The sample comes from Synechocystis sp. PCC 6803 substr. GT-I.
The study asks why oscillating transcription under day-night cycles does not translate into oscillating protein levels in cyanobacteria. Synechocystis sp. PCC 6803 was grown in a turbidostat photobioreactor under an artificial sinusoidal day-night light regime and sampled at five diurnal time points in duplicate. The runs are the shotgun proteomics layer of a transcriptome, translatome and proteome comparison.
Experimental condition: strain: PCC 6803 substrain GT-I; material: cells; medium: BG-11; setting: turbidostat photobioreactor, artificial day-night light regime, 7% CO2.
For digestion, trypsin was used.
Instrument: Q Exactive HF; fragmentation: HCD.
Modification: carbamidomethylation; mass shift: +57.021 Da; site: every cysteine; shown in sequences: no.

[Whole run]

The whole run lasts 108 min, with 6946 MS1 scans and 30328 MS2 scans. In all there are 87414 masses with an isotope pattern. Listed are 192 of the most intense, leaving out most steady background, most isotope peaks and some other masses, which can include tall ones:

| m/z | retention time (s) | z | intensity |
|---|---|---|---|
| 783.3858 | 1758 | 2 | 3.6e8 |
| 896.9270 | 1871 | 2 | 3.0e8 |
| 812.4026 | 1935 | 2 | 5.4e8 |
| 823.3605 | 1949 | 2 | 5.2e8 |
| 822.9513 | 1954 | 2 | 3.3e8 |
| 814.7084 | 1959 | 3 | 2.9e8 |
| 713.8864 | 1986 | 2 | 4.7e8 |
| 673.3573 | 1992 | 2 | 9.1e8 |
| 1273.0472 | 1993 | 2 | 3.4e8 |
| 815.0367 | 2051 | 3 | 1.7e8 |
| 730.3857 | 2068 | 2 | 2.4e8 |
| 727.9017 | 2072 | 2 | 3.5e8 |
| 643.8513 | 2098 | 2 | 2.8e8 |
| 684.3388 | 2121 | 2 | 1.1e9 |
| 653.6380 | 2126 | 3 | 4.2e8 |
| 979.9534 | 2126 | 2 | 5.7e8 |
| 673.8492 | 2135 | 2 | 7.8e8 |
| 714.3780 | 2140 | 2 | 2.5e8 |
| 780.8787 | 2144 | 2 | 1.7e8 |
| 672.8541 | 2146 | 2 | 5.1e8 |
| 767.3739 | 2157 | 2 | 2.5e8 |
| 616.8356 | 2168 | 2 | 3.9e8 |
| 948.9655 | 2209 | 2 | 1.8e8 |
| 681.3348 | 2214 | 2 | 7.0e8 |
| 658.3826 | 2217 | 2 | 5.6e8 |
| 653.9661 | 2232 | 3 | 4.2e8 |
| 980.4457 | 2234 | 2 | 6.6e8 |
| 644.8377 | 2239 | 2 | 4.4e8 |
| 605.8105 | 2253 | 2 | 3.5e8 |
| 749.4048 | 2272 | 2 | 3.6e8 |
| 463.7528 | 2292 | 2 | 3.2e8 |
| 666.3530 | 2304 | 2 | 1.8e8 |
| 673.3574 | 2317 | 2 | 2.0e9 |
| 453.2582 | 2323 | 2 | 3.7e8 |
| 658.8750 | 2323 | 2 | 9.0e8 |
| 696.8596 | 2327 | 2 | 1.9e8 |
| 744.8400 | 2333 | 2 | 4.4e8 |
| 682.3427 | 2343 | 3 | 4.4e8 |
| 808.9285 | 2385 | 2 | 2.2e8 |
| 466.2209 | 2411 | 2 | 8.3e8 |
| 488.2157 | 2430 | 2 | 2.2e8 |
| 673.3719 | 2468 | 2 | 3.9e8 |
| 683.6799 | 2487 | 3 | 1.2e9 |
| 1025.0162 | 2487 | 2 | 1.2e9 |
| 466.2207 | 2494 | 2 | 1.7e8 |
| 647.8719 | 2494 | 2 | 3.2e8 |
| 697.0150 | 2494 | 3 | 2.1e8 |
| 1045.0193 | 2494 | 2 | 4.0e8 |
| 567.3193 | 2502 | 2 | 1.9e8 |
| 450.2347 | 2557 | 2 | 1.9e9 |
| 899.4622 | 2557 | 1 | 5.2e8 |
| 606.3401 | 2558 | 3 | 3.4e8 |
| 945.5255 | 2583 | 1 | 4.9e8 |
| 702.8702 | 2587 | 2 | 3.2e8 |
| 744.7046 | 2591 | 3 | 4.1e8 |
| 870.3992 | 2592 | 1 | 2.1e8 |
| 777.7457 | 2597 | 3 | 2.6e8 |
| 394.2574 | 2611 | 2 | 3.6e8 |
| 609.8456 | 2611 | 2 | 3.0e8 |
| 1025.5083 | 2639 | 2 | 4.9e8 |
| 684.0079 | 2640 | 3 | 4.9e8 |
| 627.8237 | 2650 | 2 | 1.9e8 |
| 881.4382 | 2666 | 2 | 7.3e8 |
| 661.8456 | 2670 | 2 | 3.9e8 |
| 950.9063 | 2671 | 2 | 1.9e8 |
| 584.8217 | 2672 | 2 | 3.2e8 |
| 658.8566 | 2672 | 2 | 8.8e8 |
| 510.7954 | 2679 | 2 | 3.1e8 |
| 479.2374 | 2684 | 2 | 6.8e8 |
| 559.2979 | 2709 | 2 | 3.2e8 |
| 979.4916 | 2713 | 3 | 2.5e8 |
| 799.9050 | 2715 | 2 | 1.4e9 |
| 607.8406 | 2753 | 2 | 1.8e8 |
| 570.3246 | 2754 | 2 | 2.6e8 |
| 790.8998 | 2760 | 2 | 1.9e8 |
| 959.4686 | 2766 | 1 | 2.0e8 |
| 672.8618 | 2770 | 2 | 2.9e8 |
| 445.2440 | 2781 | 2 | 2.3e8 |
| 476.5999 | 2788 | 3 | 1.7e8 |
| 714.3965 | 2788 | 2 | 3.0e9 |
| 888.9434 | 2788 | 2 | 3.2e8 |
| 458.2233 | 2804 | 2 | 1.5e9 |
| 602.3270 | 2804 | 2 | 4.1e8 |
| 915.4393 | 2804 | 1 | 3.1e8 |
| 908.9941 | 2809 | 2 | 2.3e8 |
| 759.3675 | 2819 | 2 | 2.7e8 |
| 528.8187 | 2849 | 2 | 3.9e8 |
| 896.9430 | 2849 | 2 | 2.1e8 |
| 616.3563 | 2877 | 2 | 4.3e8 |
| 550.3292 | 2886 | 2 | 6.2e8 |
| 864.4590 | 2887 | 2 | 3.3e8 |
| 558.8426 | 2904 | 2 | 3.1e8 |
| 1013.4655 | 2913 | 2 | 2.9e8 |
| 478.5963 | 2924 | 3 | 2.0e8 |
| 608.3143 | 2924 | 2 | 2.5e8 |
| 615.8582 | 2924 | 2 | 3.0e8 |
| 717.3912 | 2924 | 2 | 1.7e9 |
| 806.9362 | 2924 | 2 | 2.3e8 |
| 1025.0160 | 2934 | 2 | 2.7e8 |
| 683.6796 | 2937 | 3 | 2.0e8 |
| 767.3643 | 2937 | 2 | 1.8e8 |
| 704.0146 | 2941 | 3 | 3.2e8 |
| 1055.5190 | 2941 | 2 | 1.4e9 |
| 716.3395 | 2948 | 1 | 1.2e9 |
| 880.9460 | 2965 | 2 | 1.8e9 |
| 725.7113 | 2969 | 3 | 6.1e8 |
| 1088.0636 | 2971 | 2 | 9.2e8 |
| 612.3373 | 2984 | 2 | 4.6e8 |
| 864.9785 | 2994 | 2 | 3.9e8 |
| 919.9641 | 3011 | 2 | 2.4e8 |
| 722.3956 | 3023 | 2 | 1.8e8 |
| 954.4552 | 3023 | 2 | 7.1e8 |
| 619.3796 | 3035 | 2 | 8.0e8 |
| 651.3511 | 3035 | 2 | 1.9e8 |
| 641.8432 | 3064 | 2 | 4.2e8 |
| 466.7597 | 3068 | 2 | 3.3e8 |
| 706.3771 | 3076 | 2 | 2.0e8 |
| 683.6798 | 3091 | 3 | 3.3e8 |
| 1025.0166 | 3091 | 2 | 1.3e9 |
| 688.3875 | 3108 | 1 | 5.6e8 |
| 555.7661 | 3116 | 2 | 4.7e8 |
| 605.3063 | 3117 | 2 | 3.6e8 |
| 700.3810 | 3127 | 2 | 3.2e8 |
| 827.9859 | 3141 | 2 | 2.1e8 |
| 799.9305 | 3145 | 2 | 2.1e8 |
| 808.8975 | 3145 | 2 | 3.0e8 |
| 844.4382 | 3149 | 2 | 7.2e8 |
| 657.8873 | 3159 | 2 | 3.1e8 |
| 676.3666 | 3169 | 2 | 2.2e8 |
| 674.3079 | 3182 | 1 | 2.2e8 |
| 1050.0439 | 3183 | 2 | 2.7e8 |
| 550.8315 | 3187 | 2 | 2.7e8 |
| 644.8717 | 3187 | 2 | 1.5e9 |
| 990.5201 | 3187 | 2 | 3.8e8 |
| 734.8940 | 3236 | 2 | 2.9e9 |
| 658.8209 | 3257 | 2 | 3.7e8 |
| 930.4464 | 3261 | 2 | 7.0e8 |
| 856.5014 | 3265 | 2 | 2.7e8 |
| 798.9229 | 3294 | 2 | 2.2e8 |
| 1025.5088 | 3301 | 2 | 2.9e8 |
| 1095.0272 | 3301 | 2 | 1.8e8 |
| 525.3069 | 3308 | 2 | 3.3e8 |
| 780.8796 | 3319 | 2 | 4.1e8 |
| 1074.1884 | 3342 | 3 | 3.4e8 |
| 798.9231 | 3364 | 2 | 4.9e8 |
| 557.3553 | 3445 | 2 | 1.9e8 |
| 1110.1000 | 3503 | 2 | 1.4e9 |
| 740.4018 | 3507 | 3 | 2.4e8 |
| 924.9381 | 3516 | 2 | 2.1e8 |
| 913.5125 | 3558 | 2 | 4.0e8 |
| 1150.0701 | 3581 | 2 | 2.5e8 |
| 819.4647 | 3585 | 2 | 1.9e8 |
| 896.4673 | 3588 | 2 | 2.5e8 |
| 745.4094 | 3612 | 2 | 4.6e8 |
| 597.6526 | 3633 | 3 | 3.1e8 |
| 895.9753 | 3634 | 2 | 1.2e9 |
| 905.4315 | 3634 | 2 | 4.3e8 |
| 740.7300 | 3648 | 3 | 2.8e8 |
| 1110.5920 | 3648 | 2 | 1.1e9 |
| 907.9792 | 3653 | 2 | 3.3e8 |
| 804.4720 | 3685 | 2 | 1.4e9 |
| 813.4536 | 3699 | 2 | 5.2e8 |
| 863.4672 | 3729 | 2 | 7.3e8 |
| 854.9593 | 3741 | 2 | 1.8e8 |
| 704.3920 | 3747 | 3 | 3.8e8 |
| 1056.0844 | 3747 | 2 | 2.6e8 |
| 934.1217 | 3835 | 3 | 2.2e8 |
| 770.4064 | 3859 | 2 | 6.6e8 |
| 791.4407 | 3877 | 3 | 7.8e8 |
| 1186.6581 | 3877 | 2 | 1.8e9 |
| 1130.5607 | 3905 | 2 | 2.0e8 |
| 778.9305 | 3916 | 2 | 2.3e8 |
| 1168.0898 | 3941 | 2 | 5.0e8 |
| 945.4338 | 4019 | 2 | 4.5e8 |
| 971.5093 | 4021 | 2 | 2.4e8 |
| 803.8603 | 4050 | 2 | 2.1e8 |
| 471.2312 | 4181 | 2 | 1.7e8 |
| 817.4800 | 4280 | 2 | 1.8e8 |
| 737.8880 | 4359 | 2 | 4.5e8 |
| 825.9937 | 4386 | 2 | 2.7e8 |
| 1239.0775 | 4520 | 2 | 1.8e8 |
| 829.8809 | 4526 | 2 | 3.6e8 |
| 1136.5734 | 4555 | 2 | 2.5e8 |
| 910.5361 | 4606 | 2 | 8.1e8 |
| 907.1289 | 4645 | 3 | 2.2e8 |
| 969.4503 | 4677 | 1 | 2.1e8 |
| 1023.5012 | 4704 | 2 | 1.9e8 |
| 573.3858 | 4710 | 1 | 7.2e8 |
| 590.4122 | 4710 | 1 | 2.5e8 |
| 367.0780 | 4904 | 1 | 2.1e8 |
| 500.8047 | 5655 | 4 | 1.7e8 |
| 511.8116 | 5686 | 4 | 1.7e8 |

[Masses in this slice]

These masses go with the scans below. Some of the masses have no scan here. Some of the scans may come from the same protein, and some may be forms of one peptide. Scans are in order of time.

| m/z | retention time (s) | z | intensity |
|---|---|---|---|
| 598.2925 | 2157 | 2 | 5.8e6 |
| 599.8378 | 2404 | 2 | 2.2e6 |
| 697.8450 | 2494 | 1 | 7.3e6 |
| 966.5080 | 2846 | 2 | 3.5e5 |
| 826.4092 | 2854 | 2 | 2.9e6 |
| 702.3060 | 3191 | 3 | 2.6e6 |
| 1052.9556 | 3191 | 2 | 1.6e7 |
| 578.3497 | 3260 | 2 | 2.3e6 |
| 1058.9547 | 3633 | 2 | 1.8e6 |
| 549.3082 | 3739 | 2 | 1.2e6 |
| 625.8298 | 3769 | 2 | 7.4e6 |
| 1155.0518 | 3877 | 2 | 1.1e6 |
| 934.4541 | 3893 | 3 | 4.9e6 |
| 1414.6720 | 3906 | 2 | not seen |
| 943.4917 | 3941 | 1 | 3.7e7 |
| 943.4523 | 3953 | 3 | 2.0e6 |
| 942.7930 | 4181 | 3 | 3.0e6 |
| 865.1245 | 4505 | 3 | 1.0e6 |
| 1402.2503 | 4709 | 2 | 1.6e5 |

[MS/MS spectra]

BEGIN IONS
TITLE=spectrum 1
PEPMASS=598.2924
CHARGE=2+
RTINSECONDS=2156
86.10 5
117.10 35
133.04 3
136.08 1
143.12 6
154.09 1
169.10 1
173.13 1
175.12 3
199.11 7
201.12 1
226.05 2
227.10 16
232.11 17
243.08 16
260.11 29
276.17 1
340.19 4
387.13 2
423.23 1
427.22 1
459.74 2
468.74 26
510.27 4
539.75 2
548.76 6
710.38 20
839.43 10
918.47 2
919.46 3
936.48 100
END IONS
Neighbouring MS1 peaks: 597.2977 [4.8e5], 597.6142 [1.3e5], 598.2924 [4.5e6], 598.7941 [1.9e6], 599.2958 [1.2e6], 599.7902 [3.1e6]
Fragment ions: {"immonium L/I": 86.10, "immonium C(cam)": 133.04, "internal IS-CO": 173.13, "y1": 175.12, "internal PE-CO": 199.11, "internal IS": 201.12, "internal PE": 227.10, "a2": 232.11, "b2": 260.11, "y2": 276.17, "internal PEI": 340.19, "internal CPE": 387.13, "y3": 423.23, "internal PEIS": 427.22, "y8-H2O^2+": 459.74, "y8^2+": 468.74, "y4": 510.27, "y9-H2O^2+": 539.75, "y9^2+": 548.76, "y6": 710.38, "y7": 839.43, "y8-H2O": 918.47, "y8-H2O 13C": 919.46, "y8": 936.48}
Rank 1: VCPEISSFTR
Probability correct: 99%
Protein: Photosystem II extrinsic protein O (psbO, P10549)

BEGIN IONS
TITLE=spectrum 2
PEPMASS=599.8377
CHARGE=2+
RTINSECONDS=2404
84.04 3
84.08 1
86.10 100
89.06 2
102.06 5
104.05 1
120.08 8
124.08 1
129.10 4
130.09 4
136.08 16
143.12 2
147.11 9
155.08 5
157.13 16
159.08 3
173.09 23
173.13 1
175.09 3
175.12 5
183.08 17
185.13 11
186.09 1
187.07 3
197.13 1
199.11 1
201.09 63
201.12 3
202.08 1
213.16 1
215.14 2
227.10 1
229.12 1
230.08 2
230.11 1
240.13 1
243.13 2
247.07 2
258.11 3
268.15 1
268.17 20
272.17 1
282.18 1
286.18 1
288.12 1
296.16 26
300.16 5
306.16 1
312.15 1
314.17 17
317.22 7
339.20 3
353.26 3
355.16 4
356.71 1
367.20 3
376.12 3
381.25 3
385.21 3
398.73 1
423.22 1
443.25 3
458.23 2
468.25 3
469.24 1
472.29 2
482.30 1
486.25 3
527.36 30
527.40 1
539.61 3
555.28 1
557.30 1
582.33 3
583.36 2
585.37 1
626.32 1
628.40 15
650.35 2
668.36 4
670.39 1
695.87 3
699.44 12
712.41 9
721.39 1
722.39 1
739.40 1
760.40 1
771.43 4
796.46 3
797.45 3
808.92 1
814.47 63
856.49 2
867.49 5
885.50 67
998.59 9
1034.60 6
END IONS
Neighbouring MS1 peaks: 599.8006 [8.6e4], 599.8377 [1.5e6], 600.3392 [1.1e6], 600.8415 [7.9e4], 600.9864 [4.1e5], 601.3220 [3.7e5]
Fragment ions: {"immonium E-H2O": 84.04, "immonium K-NH3": 84.08, "immonium L/I": 86.10, "a1": 102.06, "y1-H2O": 129.10, "y1-NH3": 130.09, "y1": 147.11, "internal AI-CO": 157.13, "internal AN[Deamidated]-CO": 159.08, "a2": 173.09, "b2-H2O": 183.08, "internal AI": 185.13, "internal AN[Deamidated]": 187.07, "internal TP": 199.11, "b2": 201.09, "internal AN[Deamidated]A": 258.11, "internal PLG": 268.17, "a3": 286.18, "internal N[Deamidated]AT": 288.12, "b3-H2O": 296.16, "internal IAN[Deamidated]": 300.16, "b3": 314.17, "y3": 317.22, "b4-H2O": 367.20, "internal PLGI": 381.25, "b4": 385.21, "y8-H2O^2+": 398.73, "y9^2+": 443.25, "y5": 527.36, "y6": 628.40, "y7": 699.44, "y8-H2O": 796.46, "y8": 814.47, "y9-H2O": 867.49, "y9": 885.50, "y10": 998.59}
Rank 1: EAIAN[Deamidated]ATPLGIK
Probability correct: 99%
Protein: Adenylate kinase 2 (adk2, P72641)

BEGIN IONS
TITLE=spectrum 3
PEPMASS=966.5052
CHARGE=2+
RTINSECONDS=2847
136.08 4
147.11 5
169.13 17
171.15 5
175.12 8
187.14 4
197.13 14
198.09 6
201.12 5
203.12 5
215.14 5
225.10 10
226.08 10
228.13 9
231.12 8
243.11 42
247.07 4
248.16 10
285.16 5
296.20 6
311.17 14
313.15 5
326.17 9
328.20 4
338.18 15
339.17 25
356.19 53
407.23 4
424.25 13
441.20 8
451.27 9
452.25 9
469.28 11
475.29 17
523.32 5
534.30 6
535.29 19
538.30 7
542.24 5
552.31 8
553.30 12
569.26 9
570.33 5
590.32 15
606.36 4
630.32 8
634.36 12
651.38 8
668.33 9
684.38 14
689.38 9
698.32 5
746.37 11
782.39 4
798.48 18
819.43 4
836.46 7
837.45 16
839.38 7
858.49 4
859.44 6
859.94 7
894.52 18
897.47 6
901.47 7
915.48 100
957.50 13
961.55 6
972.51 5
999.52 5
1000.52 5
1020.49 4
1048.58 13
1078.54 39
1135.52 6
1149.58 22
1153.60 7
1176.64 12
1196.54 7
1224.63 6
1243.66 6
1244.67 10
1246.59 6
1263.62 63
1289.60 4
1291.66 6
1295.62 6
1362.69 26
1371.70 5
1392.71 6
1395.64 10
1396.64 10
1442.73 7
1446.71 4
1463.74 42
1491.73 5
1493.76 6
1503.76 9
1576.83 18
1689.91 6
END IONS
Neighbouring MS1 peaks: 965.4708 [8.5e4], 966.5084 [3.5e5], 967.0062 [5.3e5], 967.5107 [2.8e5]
Fragment ions: {"immonium Y": 136.08, "y1": 147.11, "internal LT-CO": 187.14, "internal LT-H2O": 197.13, "internal TV": 201.12, "internal LT": 215.14, "b2-H2O": 225.10, "b2-NH3": 226.08, "internal NL": 228.13, "b2": 243.11, "y2": 248.16, "internal VNA": 285.16, "internal PEV": 326.17, "a3": 328.20, "b3-H2O": 338.18, "b3-NH3": 339.17, "b3": 356.19, "internal PEVD": 441.20, "b4-H2O": 451.27, "b4-NH3": 452.25, "b4": 469.28, "y4": 475.29, "b5-H2O": 552.31, "b5-NH3": 553.30, "internal PEVDQ": 569.26, "b5": 570.33, "y5": 590.32, "b6-H2O": 651.38, "internal PEVDQV": 668.33, "y6": 689.38, "b8-H2O": 836.46, "b8-NH3": 837.45, "y8-H2O": 897.47, "y8": 915.48, "prec-H2O^2+": 957.50, "b9-H2O": 999.52, "b9-NH3": 1000.52, "y9": 1078.54, "y10": 1149.58, "y11-NH3": 1246.59, "y11": 1263.62, "y12": 1362.69, "y13-NH3": 1446.71, "y13": 1463.74, "y14": 1576.83, "y15": 1689.91}
Rank 1: QNLLTVNAYPEVDQVTK
Probability correct: 99%
Protein: Adenylate kinase 2 (adk2, P72641)

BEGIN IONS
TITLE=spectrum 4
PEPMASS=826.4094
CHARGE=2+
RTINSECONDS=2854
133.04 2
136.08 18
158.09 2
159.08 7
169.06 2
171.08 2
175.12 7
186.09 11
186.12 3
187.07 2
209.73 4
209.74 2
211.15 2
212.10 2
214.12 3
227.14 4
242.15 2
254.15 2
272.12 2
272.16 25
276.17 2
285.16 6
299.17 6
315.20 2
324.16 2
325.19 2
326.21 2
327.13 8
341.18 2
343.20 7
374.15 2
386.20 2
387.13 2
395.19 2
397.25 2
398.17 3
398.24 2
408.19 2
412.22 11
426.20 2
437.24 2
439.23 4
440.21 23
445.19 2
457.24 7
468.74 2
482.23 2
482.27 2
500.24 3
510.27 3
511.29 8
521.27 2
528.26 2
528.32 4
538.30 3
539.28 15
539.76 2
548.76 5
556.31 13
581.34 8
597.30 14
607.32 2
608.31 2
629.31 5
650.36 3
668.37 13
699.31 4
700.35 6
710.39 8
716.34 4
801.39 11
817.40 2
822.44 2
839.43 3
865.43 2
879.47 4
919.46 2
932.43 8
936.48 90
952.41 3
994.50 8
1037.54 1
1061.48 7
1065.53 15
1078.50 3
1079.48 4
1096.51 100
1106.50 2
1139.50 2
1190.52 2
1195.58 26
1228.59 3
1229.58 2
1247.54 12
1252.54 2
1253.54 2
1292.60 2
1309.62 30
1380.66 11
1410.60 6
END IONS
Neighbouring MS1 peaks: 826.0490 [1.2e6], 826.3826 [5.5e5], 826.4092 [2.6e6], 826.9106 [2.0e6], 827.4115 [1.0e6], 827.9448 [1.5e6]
Compared with scan 1, this peptide measures about 456.23 Da heavier. Shared peaks include scan 1's y1, y2, y4, y6, y7, y8, y8^2+ and y9^2+. Shifted by that mass: scan 1's b2 to 716.34 (b7 here).
Fragment ions: {"immonium C(cam)": 133.04, "y1-NH3": 158.09, "b2": 159.08, "y1": 175.12, "internal AN": 186.09, "internal NV-CO": 186.12, "internal NV": 214.12, "internal GLA": 242.15, "b3-H2O": 254.15, "b3": 272.16, "y2": 276.17, "internal ANV": 285.16, "internal LAN": 299.17, "a4": 315.20, "b4-H2O": 325.19, "b4": 343.20, "internal NVC": 374.15, "internal CPE": 387.13, "internal LANV": 398.24, "b5-H2O": 439.23, "b5-NH3": 440.21, "internal ANVC": 445.19, "b5": 457.24, "y8^2+": 468.74, "y4": 510.27, "a6": 528.32, "b6-H2O": 538.30, "b6-NH3": 539.28, "y9-H2O^2+": 539.76, "y9^2+": 548.76, "b6": 556.31, "y5": 597.30, "b7-NH3": 699.31, "y6": 710.39, "b7": 716.34, "prec-H2O^2+": 817.40, "y7": 839.43, "y8-NH3": 919.46, "y8": 936.48, "y9-H2O": 1078.50, "y9-NH3": 1079.48, "y9": 1096.51, "y10": 1195.58, "b12": 1229.58, "y11-NH3": 1292.60, "y11": 1309.62, "y12": 1380.66}
Rank 1: TGLANVCPEISSFTR
Probability correct: 99%
Protein: Photosystem II extrinsic protein O (psbO, P10549)

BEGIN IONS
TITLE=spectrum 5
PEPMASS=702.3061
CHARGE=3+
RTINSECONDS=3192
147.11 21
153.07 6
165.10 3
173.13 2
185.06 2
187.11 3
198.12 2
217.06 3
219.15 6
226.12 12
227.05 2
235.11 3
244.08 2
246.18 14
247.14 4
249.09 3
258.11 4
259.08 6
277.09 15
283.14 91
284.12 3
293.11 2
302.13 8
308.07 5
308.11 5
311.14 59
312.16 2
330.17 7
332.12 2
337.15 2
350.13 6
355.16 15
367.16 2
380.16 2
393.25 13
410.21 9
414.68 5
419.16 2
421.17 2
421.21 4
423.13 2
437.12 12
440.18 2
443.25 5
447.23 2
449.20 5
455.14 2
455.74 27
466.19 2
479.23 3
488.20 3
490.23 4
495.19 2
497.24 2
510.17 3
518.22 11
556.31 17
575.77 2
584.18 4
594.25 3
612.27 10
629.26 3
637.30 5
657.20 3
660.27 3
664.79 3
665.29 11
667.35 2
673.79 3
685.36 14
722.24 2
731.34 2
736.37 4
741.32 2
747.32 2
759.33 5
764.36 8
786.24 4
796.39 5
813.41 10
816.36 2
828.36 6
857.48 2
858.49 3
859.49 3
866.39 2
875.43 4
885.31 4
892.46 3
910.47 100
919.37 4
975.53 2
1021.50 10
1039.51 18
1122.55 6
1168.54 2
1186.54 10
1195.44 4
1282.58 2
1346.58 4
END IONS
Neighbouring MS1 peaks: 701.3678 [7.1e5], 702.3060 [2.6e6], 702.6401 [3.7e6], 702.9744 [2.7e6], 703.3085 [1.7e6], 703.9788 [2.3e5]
Fragment ions: {"y1": 147.11, "internal VS": 187.11, "internal PQ-CO": 198.12, "internal FV-CO": 219.15, "internal PQ": 226.12, "y2": 246.18, "internal FV": 247.14, "internal M[Oxidation]E-CO": 249.09, "internal QE": 258.11, "internal M[Oxidation]E-H2O": 259.08, "internal M[Oxidation]E": 277.09, "a2": 283.14, "internal VSD-H2O": 284.12, "internal EY": 293.11, "internal VSD": 302.13, "internal CM[Oxidation]": 308.07, "internal FC": 308.11, "b2": 311.14, "internal SDF-H2O": 332.12, "internal EPQ-H2O": 337.15, "internal SDF": 350.13, "internal EPQ": 355.16, "y3": 393.25, "b3": 410.21, "internal QEY": 421.17, "internal DFC": 423.13, "internal CM[Oxidation]E": 437.12, "internal EYF": 440.18, "y7-NH3^2+": 447.23, "internal FVSD": 449.20, "internal FCM[Oxidation]": 455.14, "y7^2+": 455.74, "b4-H2O": 479.23, "b4": 497.24, "internal SDFC": 510.17, "internal PQEY": 518.22, "y4": 556.31, "internal FCM[Oxidation]E": 584.18, "b5-H2O": 594.25, "b5": 612.27, "y10-H2O^2+": 664.79, "internal PQEYF": 665.29, "y10^2+": 673.79, "y5": 685.36, "a6": 731.34, "b6-H2O": 741.32, "y11^2+": 747.32, "b6": 759.33, "internal PQEYFV": 764.36, "y6-NH3": 796.39, "y6": 813.41, "y7-H2O": 892.46, "y7": 910.47, "b7": 919.37, "y8-H2O": 1021.50, "y8": 1039.51, "y9-CH4SO": 1122.55, "y9-H2O": 1168.54, "y9": 1186.54, "b9": 1195.44, "y10-CH4SO": 1282.58, "y10": 1346.58}
Rank 1: YFVSDFCM[Oxidation]EPQEYFVK
Probability correct: 99%
Protein: Photosystem II extrinsic protein O (psbO, P10549)

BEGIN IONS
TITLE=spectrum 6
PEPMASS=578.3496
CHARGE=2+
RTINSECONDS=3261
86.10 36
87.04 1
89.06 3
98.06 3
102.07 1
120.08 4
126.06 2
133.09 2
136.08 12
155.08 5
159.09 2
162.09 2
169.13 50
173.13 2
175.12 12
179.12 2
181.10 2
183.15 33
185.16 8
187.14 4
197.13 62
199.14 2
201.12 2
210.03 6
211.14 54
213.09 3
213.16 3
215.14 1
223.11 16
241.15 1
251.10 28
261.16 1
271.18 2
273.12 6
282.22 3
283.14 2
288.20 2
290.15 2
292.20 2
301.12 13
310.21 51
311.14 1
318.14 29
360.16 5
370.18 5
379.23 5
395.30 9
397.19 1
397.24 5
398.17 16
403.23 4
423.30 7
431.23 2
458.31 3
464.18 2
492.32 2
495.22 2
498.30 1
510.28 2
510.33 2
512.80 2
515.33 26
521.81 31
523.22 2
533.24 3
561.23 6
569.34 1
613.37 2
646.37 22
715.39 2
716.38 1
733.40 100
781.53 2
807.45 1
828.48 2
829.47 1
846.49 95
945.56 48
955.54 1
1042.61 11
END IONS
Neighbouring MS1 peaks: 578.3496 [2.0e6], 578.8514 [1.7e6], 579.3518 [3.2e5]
Fragment ions: {"immonium L/I": 86.10, "internal PV-CO": 169.13, "internal IS-CO": 173.13, "y1": 175.12, "a2": 183.15, "internal VI-CO": 185.16, "internal PV": 197.13, "internal IS": 201.12, "b2": 211.14, "internal VI": 213.16, "y2-NH3": 271.18, "a3": 282.22, "y2": 288.20, "b3-H2O": 292.20, "b3": 310.21, "a4": 395.30, "internal PVIS": 397.24, "b4": 423.30, "y4": 458.31, "b5-H2O": 492.32, "y5-NH3": 498.30, "b5": 510.33, "y10-H2O^2+": 512.80, "y5": 515.33, "y10^2+": 521.81, "prec-H2O^2+": 569.34, "y6": 646.37, "y7-H2O": 715.39, "y7-NH3": 716.38, "y7": 733.40, "y8-H2O": 828.48, "y8": 846.49, "y9": 945.56, "y10": 1042.61}
Rank 1: LPVISMGGILR
Probability correct: 99%
Protein: Adenylate kinase 2 (adk2, P72641)

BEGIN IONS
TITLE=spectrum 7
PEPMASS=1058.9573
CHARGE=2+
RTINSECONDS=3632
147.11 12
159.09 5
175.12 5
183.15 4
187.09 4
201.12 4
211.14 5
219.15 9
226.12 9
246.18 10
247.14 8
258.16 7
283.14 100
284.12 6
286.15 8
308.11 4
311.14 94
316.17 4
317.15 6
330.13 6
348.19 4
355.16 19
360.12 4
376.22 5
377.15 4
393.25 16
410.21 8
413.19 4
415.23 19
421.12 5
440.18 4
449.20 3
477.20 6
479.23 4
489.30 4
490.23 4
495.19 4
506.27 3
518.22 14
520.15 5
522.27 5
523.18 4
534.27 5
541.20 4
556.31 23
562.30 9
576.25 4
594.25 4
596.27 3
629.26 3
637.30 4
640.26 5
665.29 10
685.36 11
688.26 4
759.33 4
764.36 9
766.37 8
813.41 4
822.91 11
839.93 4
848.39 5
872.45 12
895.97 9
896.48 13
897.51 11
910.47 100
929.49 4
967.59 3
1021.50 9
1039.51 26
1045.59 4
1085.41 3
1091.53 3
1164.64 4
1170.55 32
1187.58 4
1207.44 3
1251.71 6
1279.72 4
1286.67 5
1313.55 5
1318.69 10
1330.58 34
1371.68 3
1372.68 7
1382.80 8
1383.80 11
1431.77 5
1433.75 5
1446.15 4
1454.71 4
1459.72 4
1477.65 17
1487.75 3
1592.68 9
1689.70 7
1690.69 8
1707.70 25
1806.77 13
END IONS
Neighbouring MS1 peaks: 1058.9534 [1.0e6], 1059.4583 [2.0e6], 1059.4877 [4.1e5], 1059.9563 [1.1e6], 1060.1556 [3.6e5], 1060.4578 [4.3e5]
Relative to scan 5, the neutral mass is about 12.00 Da heavier. Recurring here: scan 5's y1, y2, y3, y4, y5, y6, y7 and y8. Moved by the same mass: that scan's b9 to 1207.44.
Fragment ions: {"y1": 147.11, "internal FV-CO": 219.15, "internal PQ": 226.12, "y2": 246.18, "internal FV": 247.14, "a2": 283.14, "internal FC": 308.11, "b2": 311.14, "internal VS[Formyl]D": 330.13, "internal EPQ": 355.16, "y3-NH3": 376.22, "y3": 393.25, "b3": 410.21, "internal CME": 421.12, "internal EYF": 440.18, "internal FVS[Formyl]D": 477.20, "internal PQEY": 518.22, "y4": 556.31, "b5": 640.26, "internal PQEYF": 665.29, "y5": 685.36, "internal PQEYFV": 764.36, "y6": 813.41, "y7": 910.47, "y8-H2O": 1021.50, "y8": 1039.51, "y9": 1170.55, "b9": 1207.44, "y10-NH3": 1313.55, "y10": 1330.58, "y11": 1477.65, "y12": 1592.68, "y13-H2O": 1689.70, "y13-NH3": 1690.69, "y13": 1707.70, "y14": 1806.77}
Rank 1: YFVS[Formyl]DFCMEPQEYFVK
Probability correct: 90%
Protein: Photosystem II extrinsic protein O (psbO, P10549)

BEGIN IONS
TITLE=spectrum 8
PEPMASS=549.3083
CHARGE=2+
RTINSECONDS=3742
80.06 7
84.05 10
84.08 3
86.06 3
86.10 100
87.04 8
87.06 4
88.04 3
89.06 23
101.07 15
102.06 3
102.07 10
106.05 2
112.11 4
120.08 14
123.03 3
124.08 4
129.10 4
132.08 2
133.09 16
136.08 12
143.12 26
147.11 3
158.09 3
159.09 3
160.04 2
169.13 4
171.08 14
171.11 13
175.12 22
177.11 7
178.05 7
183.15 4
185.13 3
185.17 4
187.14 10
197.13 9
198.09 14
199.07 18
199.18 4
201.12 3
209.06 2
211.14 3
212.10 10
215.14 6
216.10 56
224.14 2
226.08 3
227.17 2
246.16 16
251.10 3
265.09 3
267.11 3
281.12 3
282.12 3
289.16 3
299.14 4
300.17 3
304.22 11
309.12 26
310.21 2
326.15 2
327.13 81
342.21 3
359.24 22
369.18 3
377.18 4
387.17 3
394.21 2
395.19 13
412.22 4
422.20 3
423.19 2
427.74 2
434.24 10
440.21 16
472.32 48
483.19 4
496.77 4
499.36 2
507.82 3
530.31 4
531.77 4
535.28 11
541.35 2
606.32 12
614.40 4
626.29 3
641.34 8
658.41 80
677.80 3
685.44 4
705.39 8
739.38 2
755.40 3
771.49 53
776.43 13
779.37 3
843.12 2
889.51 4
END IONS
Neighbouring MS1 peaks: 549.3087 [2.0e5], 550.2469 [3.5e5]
Fragment ions: {"immonium Q-NH3": 84.05, "immonium L/I": 86.10, "immonium D": 88.04, "immonium Q": 101.07, "y1-NH3": 158.09, "immonium W": 159.09, "a2": 171.08, "y1": 175.12, "internal LA": 185.13, "b2": 199.07, "internal LL-CO": 199.18, "internal LL": 227.17, "y2": 246.16, "a3": 299.14, "internal LW": 300.17, "b3-H2O": 309.12, "b3": 327.13, "y3-NH3": 342.21, "y3": 359.24, "a4": 412.22, "b4-H2O": 422.20, "b4-NH3": 423.19, "b4": 440.21, "y4": 472.32, "b5": 626.29, "y5": 658.41, "b6": 739.38, "y6": 771.49}
Rank 1: [Delta:H(2)C(2)]-DGQLWLLAR
Probability correct: 75%
Protein: Photosystem II assembly lipoprotein Ycf48 (ycf48, P73069), if the peptide is right

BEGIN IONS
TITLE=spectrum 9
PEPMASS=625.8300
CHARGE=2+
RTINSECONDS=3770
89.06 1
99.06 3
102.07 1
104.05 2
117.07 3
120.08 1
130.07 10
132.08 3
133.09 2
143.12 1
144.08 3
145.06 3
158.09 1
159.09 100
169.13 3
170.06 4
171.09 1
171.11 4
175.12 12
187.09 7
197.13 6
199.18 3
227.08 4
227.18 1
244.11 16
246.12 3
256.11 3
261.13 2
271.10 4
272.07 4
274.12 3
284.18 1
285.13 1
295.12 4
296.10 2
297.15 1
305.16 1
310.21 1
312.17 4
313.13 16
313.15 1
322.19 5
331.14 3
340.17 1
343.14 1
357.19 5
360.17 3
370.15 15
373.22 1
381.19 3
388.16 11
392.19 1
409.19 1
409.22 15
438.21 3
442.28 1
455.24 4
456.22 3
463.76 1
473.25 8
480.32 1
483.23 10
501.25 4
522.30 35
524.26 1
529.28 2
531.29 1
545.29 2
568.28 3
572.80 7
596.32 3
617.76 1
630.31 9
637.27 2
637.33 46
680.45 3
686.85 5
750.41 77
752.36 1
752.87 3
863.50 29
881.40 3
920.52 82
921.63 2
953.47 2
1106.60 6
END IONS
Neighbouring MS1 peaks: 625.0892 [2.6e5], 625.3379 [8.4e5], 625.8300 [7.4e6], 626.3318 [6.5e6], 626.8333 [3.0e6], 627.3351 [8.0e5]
Fragment ions: {"a2": 117.07, "immonium F": 120.08, "internal GL-CO": 143.12, "b2": 145.06, "y1-NH3": 158.09, "immonium W": 159.09, "internal GL": 171.11, "y1": 175.12, "internal LL-CO": 199.18, "internal LL": 227.18, "internal WG": 244.11, "internal SW-CO": 246.12, "internal SW-H2O": 256.11, "internal SW": 274.12, "y2-NH3": 305.16, "b3-H2O": 313.13, "y2": 322.19, "b3": 331.14, "internal WGL": 357.19, "a4": 360.17, "b4-H2O": 370.15, "b4": 388.16, "y3-NH3": 392.19, "y3": 409.22, "a5": 473.25, "b5-H2O": 483.23, "b5": 501.25, "y4": 522.30, "y9-NH3^2+": 545.29, "b6-H2O": 596.32, "y5": 637.33, "y6": 750.41, "y7": 863.50, "y8": 920.52, "y9": 1106.60}
Rank 1: GSWGLLDLSFR
Probability correct: 99%
Protein: Photosystem II assembly lipoprotein Ycf48 (ycf48, P73069)

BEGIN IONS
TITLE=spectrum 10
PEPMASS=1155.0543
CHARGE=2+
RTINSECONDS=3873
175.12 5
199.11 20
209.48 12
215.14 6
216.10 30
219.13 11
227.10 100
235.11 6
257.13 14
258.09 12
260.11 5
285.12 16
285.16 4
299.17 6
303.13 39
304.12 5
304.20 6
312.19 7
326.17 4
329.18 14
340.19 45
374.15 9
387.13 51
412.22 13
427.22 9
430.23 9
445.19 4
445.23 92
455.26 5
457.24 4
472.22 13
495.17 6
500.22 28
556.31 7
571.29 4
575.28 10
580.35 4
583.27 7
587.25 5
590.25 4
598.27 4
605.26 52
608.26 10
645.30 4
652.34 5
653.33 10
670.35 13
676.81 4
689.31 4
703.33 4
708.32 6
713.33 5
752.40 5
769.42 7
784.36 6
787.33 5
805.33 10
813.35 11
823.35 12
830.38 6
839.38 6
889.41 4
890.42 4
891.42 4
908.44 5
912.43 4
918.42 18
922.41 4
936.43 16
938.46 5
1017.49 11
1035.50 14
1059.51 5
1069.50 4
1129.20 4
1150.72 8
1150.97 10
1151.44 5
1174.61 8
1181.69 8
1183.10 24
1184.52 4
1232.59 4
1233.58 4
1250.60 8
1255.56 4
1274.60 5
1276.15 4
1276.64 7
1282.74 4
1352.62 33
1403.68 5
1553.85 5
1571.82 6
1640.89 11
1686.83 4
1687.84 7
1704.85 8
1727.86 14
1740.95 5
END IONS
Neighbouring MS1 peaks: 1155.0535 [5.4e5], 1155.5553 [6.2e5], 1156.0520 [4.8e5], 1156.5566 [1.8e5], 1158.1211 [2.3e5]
Fragment ions: {"b2": 216.10, "y2": 219.13, "internal ANV": 285.16, "internal LAN": 299.17, "b3": 329.18, "internal PEI": 340.19, "internal NVC": 374.15, "internal CPE": 387.13, "b4-H2O": 412.22, "y4-H2O": 427.22, "b4": 430.23, "internal ANVC": 445.19, "y4": 445.23, "internal TYDD": 495.17, "internal CPEI": 500.22, "b5-H2O": 575.28, "y5-H2O": 587.25, "y5": 605.26, "b6": 708.32, "b7-H2O": 805.33, "b7": 823.35, "y8": 889.41, "y8 13C": 890.42, "y8 13C2": 891.42, "a8": 908.44, "b8-H2O": 918.42, "b8": 936.43, "b9-H2O": 1017.49, "b9": 1035.50, "y10": 1059.51, "b11": 1250.60, "y12": 1274.60, "b13-NH3": 1403.68, "b16-H2O": 1686.83, "b16-H2O 13C": 1687.84, "b16": 1704.85}
Rank 1: SQLTYDDIVNTGLANVCPEIS
Probability correct: 99%
Protein: Photosystem II extrinsic protein O (psbO, P10549)

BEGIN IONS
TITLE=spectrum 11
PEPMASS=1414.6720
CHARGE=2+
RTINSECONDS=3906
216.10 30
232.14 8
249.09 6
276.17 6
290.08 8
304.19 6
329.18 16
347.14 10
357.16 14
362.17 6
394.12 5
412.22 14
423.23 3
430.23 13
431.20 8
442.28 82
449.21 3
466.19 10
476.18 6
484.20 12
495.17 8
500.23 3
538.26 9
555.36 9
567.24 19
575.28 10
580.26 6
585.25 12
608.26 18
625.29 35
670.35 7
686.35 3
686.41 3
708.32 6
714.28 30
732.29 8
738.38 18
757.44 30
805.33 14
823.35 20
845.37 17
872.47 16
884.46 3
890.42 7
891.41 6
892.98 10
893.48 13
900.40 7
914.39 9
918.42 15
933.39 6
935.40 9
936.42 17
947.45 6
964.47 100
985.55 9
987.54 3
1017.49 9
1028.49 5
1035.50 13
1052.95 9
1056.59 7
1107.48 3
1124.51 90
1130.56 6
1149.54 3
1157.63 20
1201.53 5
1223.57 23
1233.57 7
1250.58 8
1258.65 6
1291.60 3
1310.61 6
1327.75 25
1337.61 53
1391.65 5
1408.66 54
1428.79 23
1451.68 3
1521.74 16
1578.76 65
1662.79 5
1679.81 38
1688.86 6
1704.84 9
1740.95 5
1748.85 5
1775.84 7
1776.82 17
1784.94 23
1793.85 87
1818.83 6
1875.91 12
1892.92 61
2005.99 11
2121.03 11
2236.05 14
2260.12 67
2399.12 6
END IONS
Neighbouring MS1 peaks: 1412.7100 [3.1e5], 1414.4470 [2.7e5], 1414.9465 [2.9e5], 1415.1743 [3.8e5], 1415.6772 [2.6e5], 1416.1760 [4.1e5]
Relative to scan 10, this peptide measures about 519.24 Da heavier. Shared peaks include scan 10's b3, b4, b6, b7, b8, b9, b11 and b16. Moved by the same mass: that scan's y2 to 738.38 (y6 here), y4 to 964.47 (y8 here), y5 to 1124.51 (y9 here), y8 to 1408.66 (y12 here), y10 to 1578.76 (y14 here).
Fragment ions: {"b2": 216.10, "y2": 276.17, "b3": 329.18, "internal VCP": 357.16, "internal YDD": 394.12, "b4-H2O": 412.22, "y3": 423.23, "b4": 430.23, "internal TYDD": 495.17, "y4": 538.26, "b5-H2O": 575.28, "y5": 625.29, "b6": 708.32, "y6": 738.38, "b7-H2O": 805.33, "b7": 823.35, "b8-H2O": 918.42, "b8": 936.42, "y8-NH3": 947.45, "y8": 964.47, "b9-H2O": 1017.49, "b9": 1035.50, "y9-NH3": 1107.48, "y9": 1124.51, "b10": 1149.54, "y10": 1223.57, "b11-NH3": 1233.57, "b11": 1250.58, "y11": 1337.61, "y12": 1408.66, "y13": 1521.74, "y14": 1578.76, "y15-NH3": 1662.79, "y15": 1679.81, "b16": 1704.84, "y16-H2O": 1775.84, "y16-NH3": 1776.82, "y16": 1793.85, "y17": 1892.92, "y18": 2005.99, "y19": 2121.03, "y20": 2236.05, "y21": 2399.12}
Rank 1: SQLTYDDIVNTGLANVCPEISS[Formyl]FTR
Probability correct: 85%
Protein: Photosystem II extrinsic protein O (psbO, P10549)

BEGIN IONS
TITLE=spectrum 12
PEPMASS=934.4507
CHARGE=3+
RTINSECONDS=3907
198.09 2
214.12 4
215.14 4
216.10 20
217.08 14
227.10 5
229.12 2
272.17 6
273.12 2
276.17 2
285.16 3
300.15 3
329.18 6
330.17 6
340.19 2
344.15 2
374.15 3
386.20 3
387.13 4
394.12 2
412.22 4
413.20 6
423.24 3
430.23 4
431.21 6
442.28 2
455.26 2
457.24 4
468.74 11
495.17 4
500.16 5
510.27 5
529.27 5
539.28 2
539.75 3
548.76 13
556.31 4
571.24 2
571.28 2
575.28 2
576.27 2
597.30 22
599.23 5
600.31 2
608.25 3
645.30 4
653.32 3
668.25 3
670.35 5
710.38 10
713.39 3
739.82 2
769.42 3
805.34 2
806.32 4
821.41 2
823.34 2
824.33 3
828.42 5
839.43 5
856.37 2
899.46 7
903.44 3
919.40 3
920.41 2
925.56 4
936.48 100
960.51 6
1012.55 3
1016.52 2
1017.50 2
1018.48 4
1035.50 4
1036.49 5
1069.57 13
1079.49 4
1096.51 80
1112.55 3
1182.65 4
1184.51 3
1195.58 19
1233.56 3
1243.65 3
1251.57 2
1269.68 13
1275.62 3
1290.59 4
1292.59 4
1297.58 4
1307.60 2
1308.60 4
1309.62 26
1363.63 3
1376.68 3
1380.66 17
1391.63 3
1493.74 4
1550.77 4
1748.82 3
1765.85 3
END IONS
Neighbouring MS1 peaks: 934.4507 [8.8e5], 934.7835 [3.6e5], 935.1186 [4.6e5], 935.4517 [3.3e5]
Relative to scan 11, the neutral mass is about 27.00 Da lighter. The peaks in common include that scan's b2, b3, b4, b7, b9, y2 and y3.
Fragment ions: {"b2-H2O": 198.09, "internal NV": 214.12, "internal LT": 215.14, "b2": 216.10, "internal N[Deamidated]T": 217.08, "internal PE": 227.10, "internal DI": 229.12, "y2": 276.17, "internal ANV": 285.16, "b3": 329.18, "internal EIS": 330.17, "internal PEI": 340.19, "internal DDI": 344.15, "internal NVC": 374.15, "internal CPE": 387.13, "internal YDD": 394.12, "b4-H2O": 412.22, "b4-NH3": 413.20, "y3": 423.24, "b4": 430.23, "y8^2+": 468.74, "internal TYDD": 495.17, "y4": 510.27, "y9-H2O^2+": 539.75, "y9^2+": 548.76, "b5-H2O": 575.28, "b5-NH3": 576.27, "y5": 597.30, "y6": 710.38, "b7-H2O": 805.34, "b7-NH3": 806.32, "y7-H2O": 821.41, "b7": 823.34, "y7": 839.43, "b8-NH3": 919.40, "y8": 936.48, "b9-H2O": 1017.50, "b9-NH3": 1018.48, "b9": 1035.50, "y9-NH3": 1079.49, "y9": 1096.51, "y10": 1195.58, "b11-H2O": 1233.56, "b11": 1251.57, "b12-H2O": 1290.59, "y11-NH3": 1292.59, "b12": 1308.60, "y11": 1309.62, "y12-NH3": 1363.63, "y12": 1380.66, "y13": 1493.74, "y14": 1550.77, "y16-H2O": 1748.82}
Rank 1: SQLTYDDIVN[Deamidated]TGLANVCPEISSFTR
Probability correct: 85%
Protein: Photosystem II extrinsic protein O (psbO, P10549)

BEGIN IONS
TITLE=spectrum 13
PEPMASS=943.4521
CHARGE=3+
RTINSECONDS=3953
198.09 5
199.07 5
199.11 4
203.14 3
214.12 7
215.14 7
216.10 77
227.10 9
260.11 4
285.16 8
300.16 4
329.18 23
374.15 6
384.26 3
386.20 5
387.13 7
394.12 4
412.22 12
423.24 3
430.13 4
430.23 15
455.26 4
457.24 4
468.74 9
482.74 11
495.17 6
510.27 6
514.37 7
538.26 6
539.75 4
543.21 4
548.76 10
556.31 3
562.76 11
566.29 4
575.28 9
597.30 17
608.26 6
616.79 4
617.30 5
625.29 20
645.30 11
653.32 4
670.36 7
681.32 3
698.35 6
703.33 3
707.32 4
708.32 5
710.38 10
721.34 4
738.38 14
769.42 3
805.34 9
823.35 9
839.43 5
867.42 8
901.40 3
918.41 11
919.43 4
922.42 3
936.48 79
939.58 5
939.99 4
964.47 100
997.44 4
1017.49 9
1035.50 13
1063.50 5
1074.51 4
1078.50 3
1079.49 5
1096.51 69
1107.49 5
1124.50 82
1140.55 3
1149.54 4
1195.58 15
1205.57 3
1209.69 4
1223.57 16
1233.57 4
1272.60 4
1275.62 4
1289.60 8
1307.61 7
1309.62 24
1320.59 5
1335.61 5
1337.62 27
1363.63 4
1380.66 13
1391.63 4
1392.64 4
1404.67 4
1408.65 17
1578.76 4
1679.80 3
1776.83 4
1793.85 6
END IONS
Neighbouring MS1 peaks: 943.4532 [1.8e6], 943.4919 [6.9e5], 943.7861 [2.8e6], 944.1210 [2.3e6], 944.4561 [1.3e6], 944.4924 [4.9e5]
Fragment ions: {"b2-H2O": 198.09, "b2-NH3": 199.07, "internal PE-CO": 199.11, "internal VN": 214.12, "internal LT": 215.14, "b2": 216.10, "internal PE": 227.10, "internal VC": 260.11, "internal ANV": 285.16, "b3": 329.18, "internal NVC": 374.15, "internal NTGL": 386.20, "internal CPE": 387.13, "internal YDD": 394.12, "b4-H2O": 412.22, "y3": 423.24, "b4": 430.23, "y8^2+": 482.74, "internal TYDD": 495.17, "y4": 538.26, "y9^2+": 562.76, "b5-H2O": 575.28, "y5": 625.29, "b6": 708.32, "y6": 738.38, "b7-H2O": 805.34, "b7": 823.35, "y7": 867.42, "y8": 964.47, "b9-H2O": 1017.49, "b9": 1035.50, "y9-NH3": 1107.49, "y9": 1124.50, "b10": 1149.54, "y10-H2O": 1205.57, "y10": 1223.57, "b11-NH3": 1233.57, "b12-H2O": 1289.60, "b12": 1307.61, "y11-NH3": 1320.59, "y11": 1337.62, "y12-NH3": 1391.63, "y12-NH3 13C": 1392.64, "y12": 1408.65, "y14": 1578.76, "y15": 1679.80, "y16-NH3": 1776.83, "y16": 1793.85}
Rank 1: SQLTYDDIVNTGLANVCPEISS[Formyl]FTR
Probability correct: 45%
Also possible: SQLTYDDIVNTGLANVCPEIS[Formyl]SFTR (35%)
These differ only in where the modification sits.
Protein: Photosystem II extrinsic protein O (psbO, P10549)

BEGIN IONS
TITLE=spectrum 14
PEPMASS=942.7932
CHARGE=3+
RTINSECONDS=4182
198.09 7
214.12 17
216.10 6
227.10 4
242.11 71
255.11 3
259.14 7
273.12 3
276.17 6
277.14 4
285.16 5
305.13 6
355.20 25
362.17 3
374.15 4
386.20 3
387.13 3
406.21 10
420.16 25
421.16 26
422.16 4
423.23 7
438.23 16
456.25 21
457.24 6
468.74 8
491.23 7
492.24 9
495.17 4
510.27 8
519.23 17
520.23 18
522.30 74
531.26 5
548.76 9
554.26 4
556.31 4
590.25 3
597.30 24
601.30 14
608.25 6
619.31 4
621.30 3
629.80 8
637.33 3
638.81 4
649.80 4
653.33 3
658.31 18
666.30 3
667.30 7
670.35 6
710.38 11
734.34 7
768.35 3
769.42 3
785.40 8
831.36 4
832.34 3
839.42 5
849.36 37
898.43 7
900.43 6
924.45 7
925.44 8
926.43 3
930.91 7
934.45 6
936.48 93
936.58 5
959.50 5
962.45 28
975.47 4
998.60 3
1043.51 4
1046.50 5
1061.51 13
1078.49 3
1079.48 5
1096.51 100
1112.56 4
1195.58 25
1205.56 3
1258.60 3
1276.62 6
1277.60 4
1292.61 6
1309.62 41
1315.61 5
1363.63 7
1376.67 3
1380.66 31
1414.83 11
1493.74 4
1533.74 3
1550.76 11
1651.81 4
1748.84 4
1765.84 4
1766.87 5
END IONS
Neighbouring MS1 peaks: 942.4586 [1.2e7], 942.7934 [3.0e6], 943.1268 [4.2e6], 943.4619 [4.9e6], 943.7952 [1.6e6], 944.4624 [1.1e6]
Compared with scan 12, this peptide measures about 25.03 Da heavier. Recurring here: scan 12's y8^2+, y9, y9^2+, y10, y11, y12, y13 and y14. Shifted by that mass: scan 12's b11 to 1276.62.
Fragment ions: {"internal NT-H2O": 198.09, "a2": 214.12, "internal NT": 216.10, "internal PE": 227.10, "b2": 242.11, "internal NTG-H2O": 255.11, "y2-NH3": 259.14, "internal NTG": 273.12, "y2": 276.17, "internal ANV": 285.16, "b3": 355.20, "internal NVC": 374.15, "internal NTGL": 386.20, "internal CPE": 387.13, "y3-NH3": 406.21, "y3": 423.23, "b4-H2O": 438.23, "b4": 456.25, "y8^2+": 468.74, "internal TYDD": 495.17, "y4": 510.27, "y9^2+": 548.76, "y5": 597.30, "b5-H2O": 601.30, "b5": 619.31, "y6": 710.38, "b6": 734.34, "b7-H2O": 831.36, "b7-NH3": 832.34, "y7": 839.42, "b7": 849.36, "y17-NH3^2+": 924.45, "a8": 934.45, "y8": 936.48, "b8": 962.45, "b9-H2O": 1043.51, "b9": 1061.51, "y9-H2O": 1078.49, "y9-NH3": 1079.48, "y9": 1096.51, "y10": 1195.58, "b11-H2O": 1258.60, "b11": 1276.62, "y11": 1309.62, "b12-H2O": 1315.61, "y12-NH3": 1363.63, "y12": 1380.66, "y13": 1493.74, "y14-NH3": 1533.74, "y14": 1550.76, "y15": 1651.81, "y16-NH3": 1748.84, "y16": 1765.84}
Rank 1: [Delta:H(2)C(2)]-SQLTYDDIVNTGLANVCPEISSFTR
Probability correct: 70%
Protein: Photosystem II extrinsic protein O (psbO, P10549), if the peptide is right

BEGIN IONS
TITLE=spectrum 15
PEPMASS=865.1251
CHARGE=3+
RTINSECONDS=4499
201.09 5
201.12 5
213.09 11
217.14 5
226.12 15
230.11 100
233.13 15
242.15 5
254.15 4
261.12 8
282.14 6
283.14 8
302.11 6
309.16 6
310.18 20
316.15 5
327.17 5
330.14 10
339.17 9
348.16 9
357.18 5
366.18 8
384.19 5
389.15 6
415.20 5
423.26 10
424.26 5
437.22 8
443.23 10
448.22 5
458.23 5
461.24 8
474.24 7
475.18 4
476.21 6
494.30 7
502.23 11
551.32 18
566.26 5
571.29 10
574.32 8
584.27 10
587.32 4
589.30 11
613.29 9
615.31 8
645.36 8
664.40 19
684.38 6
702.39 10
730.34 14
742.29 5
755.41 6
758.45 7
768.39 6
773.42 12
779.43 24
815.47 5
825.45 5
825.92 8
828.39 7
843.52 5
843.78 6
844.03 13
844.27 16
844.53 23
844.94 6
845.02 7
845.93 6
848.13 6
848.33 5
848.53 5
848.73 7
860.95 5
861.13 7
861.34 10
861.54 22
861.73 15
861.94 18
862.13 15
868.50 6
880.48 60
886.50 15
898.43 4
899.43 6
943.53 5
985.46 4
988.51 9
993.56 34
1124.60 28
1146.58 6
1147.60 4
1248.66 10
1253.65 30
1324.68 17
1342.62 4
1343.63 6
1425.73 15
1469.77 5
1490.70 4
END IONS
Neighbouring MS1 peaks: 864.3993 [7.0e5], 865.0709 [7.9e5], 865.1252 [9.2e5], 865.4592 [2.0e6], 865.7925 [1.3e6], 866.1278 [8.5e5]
Fragment ions: {"b3": 226.12, "internal ALG": 242.15, "internal GPQ": 283.14, "internal PQT-H2O": 309.16, "y2": 310.18, "internal PQT": 327.17, "internal PYS-H2O": 330.14, "internal PYS": 348.16, "internal DLGA": 357.18, "internal GPQT": 384.19, "y3": 423.26, "a5": 448.22, "internal PYSI": 461.24, "b5": 476.21, "y4": 494.30, "y5": 551.32, "b6-H2O": 571.29, "internal PYSII": 574.32, "b6": 589.30, "internal PYSIIA": 645.36, "y6": 664.40, "b7-H2O": 684.38, "b7": 702.39, "b8-H2O": 755.41, "y14-H2O^2+": 768.39, "b8": 773.42, "y7": 779.43, "y15^2+": 825.92, "b9-H2O": 868.50, "y8": 880.48, "b9": 886.50, "b10": 943.53, "y9": 993.56, "y10": 1124.60, "y11": 1253.65, "y12": 1324.68, "y13": 1425.73, "b15": 1469.77}
Rank 1: GAPYSIIALGPQTAEMITDLGAIYK
Probability correct: 99%
Protein: Photosystem II assembly lipoprotein Ycf48 (ycf48, P73069)

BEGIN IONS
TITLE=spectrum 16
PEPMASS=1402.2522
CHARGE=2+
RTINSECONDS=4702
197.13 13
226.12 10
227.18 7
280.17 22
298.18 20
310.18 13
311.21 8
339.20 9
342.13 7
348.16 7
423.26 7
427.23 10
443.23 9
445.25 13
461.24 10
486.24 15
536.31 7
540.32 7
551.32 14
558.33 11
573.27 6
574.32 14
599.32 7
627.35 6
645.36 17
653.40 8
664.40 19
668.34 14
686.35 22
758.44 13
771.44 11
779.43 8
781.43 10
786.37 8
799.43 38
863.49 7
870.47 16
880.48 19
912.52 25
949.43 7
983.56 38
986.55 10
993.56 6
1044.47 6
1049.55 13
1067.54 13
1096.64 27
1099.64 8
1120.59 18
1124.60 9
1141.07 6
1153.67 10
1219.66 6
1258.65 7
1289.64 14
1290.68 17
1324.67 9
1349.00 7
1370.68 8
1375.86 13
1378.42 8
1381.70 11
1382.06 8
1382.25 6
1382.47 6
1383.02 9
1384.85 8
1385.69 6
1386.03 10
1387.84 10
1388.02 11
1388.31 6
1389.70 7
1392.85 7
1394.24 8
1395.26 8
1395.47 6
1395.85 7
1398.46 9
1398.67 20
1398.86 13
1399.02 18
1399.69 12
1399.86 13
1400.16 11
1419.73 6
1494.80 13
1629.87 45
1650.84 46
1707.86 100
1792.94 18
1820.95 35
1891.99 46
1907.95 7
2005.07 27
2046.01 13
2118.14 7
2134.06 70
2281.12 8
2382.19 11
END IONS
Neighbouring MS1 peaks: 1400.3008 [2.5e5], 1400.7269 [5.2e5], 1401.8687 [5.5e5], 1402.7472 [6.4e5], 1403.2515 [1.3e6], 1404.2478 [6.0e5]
Relative to scan 15, the neutral mass is about 210.14 Da heavier. Shared peaks include scan 15's y3, y5, y6, y7, y8, y9, y10 and y12. Shifted by that mass: scan 15's b5 to 686.35 (b7 here), b6 to 799.43 (b8 here), b7 to 912.52 (b9 here), b8 to 983.56 (b10 here), b9 to 1096.64 (b11 here).
Fragment ions: {"internal PQ": 226.12, "y2": 310.18, "a4": 311.21, "b4": 339.20, "internal PYS": 348.16, "y3": 423.26, "internal PYSI": 461.24, "internal PGAPY": 486.24, "y5": 551.32, "internal PGAPYS": 573.27, "internal PYSII": 574.32, "b6": 599.32, "internal PYSIIA": 645.36, "y6": 664.40, "b7-H2O": 668.34, "b7": 686.35, "a8": 771.44, "y7": 779.43, "b8-H2O": 781.43, "b8": 799.43, "y8": 880.48, "b9": 912.52, "b10": 983.56, "y9": 993.56, "b11": 1096.64, "y10": 1124.60, "b12": 1153.67, "y12": 1324.67, "y15": 1650.84, "y16": 1707.86, "b18-H2O": 1792.94, "y17": 1820.95, "y18": 1891.99, "y19": 2005.07, "y20": 2118.14}
Rank 1: LPGAPYSIIALGPQTAEMITDLGAIYK
Probability correct: 99%
Protein: Photosystem II assembly lipoprotein Ycf48 (ycf48, P73069)
Likely interfering peptide: LIPVTFPEDYPLEAVAGEDVLFEIK, charge 2, m/z 1402.74; its peaks: b2 227.18, y4 536.31, y7 863.49, y9 1049.55, y10 1120.59, y11 1219.66, y13 1419.73, y15 1629.87, y17 1907.95, y19 2134.06, y20 2281.12, y21 2382.19

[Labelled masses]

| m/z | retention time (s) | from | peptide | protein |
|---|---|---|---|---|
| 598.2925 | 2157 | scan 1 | VCPEISSFTR | psbO |
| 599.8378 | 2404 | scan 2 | EAIAN[Deamidated]ATPLGIK | adk2 |
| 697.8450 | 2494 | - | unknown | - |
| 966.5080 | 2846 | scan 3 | QNLLTVNAYPEVDQVTK | adk2 |
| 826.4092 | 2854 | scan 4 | TGLANVCPEISSFTR | psbO |
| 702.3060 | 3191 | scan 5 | YFVSDFCM[Oxidation]EPQEYFVK | psbO |
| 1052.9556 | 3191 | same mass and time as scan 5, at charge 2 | YFVSDFCM[Oxidation]EPQEYFVK | psbO |
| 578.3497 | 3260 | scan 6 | LPVISMGGILR | adk2 |
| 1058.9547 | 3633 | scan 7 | YFVS[Formyl]DFCMEPQEYFVK | psbO |
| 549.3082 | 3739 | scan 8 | [Delta:H(2)C(2)]-DGQLWLLAR (uncertain) | ycf48, if the peptide is right |
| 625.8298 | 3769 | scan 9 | GSWGLLDLSFR | ycf48 |
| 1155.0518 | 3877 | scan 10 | SQLTYDDIVNTGLANVCPEIS | psbO |
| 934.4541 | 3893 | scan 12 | SQLTYDDIVN[Deamidated]TGLANVCPEISSFTR | psbO |
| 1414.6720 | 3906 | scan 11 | SQLTYDDIVNTGLANVCPEISS[Formyl]FTR | psbO |
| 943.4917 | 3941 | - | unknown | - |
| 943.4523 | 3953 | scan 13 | SQLTYDDIVNTGLANVCPEISS[Formyl]FTR (site uncertain) | psbO |
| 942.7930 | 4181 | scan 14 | [Delta:H(2)C(2)]-SQLTYDDIVNTGLANVCPEISSFTR (uncertain) | psbO, if the peptide is right |
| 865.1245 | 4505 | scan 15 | GAPYSIIALGPQTAEMITDLGAIYK | ycf48 |
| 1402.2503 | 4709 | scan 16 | LPGAPYSIIALGPQTAEMITDLGAIYK | ycf48 |

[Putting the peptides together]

- Scans 1, 4, 5, 7, 10, 11, 12 and 13: 5 peptides of Photosystem II extrinsic protein O (psbO, P10549). These scans cover residues 32-56 and 67-82 of its 274 residues. Scan 14 may belong here too.
- Scans 2, 3 and 6: 3 peptides of Adenylate kinase 2 (adk2, P72641). These scans cover residues 26-48 and 159-175 of its 181 residues.
- Scans 9, 15 and 16: 3 peptides of Photosystem II assembly lipoprotein Ycf48 (ycf48, P73069). These scans cover residues 134-160 and 262-272 of its 342 residues. Scan 8 may belong here too.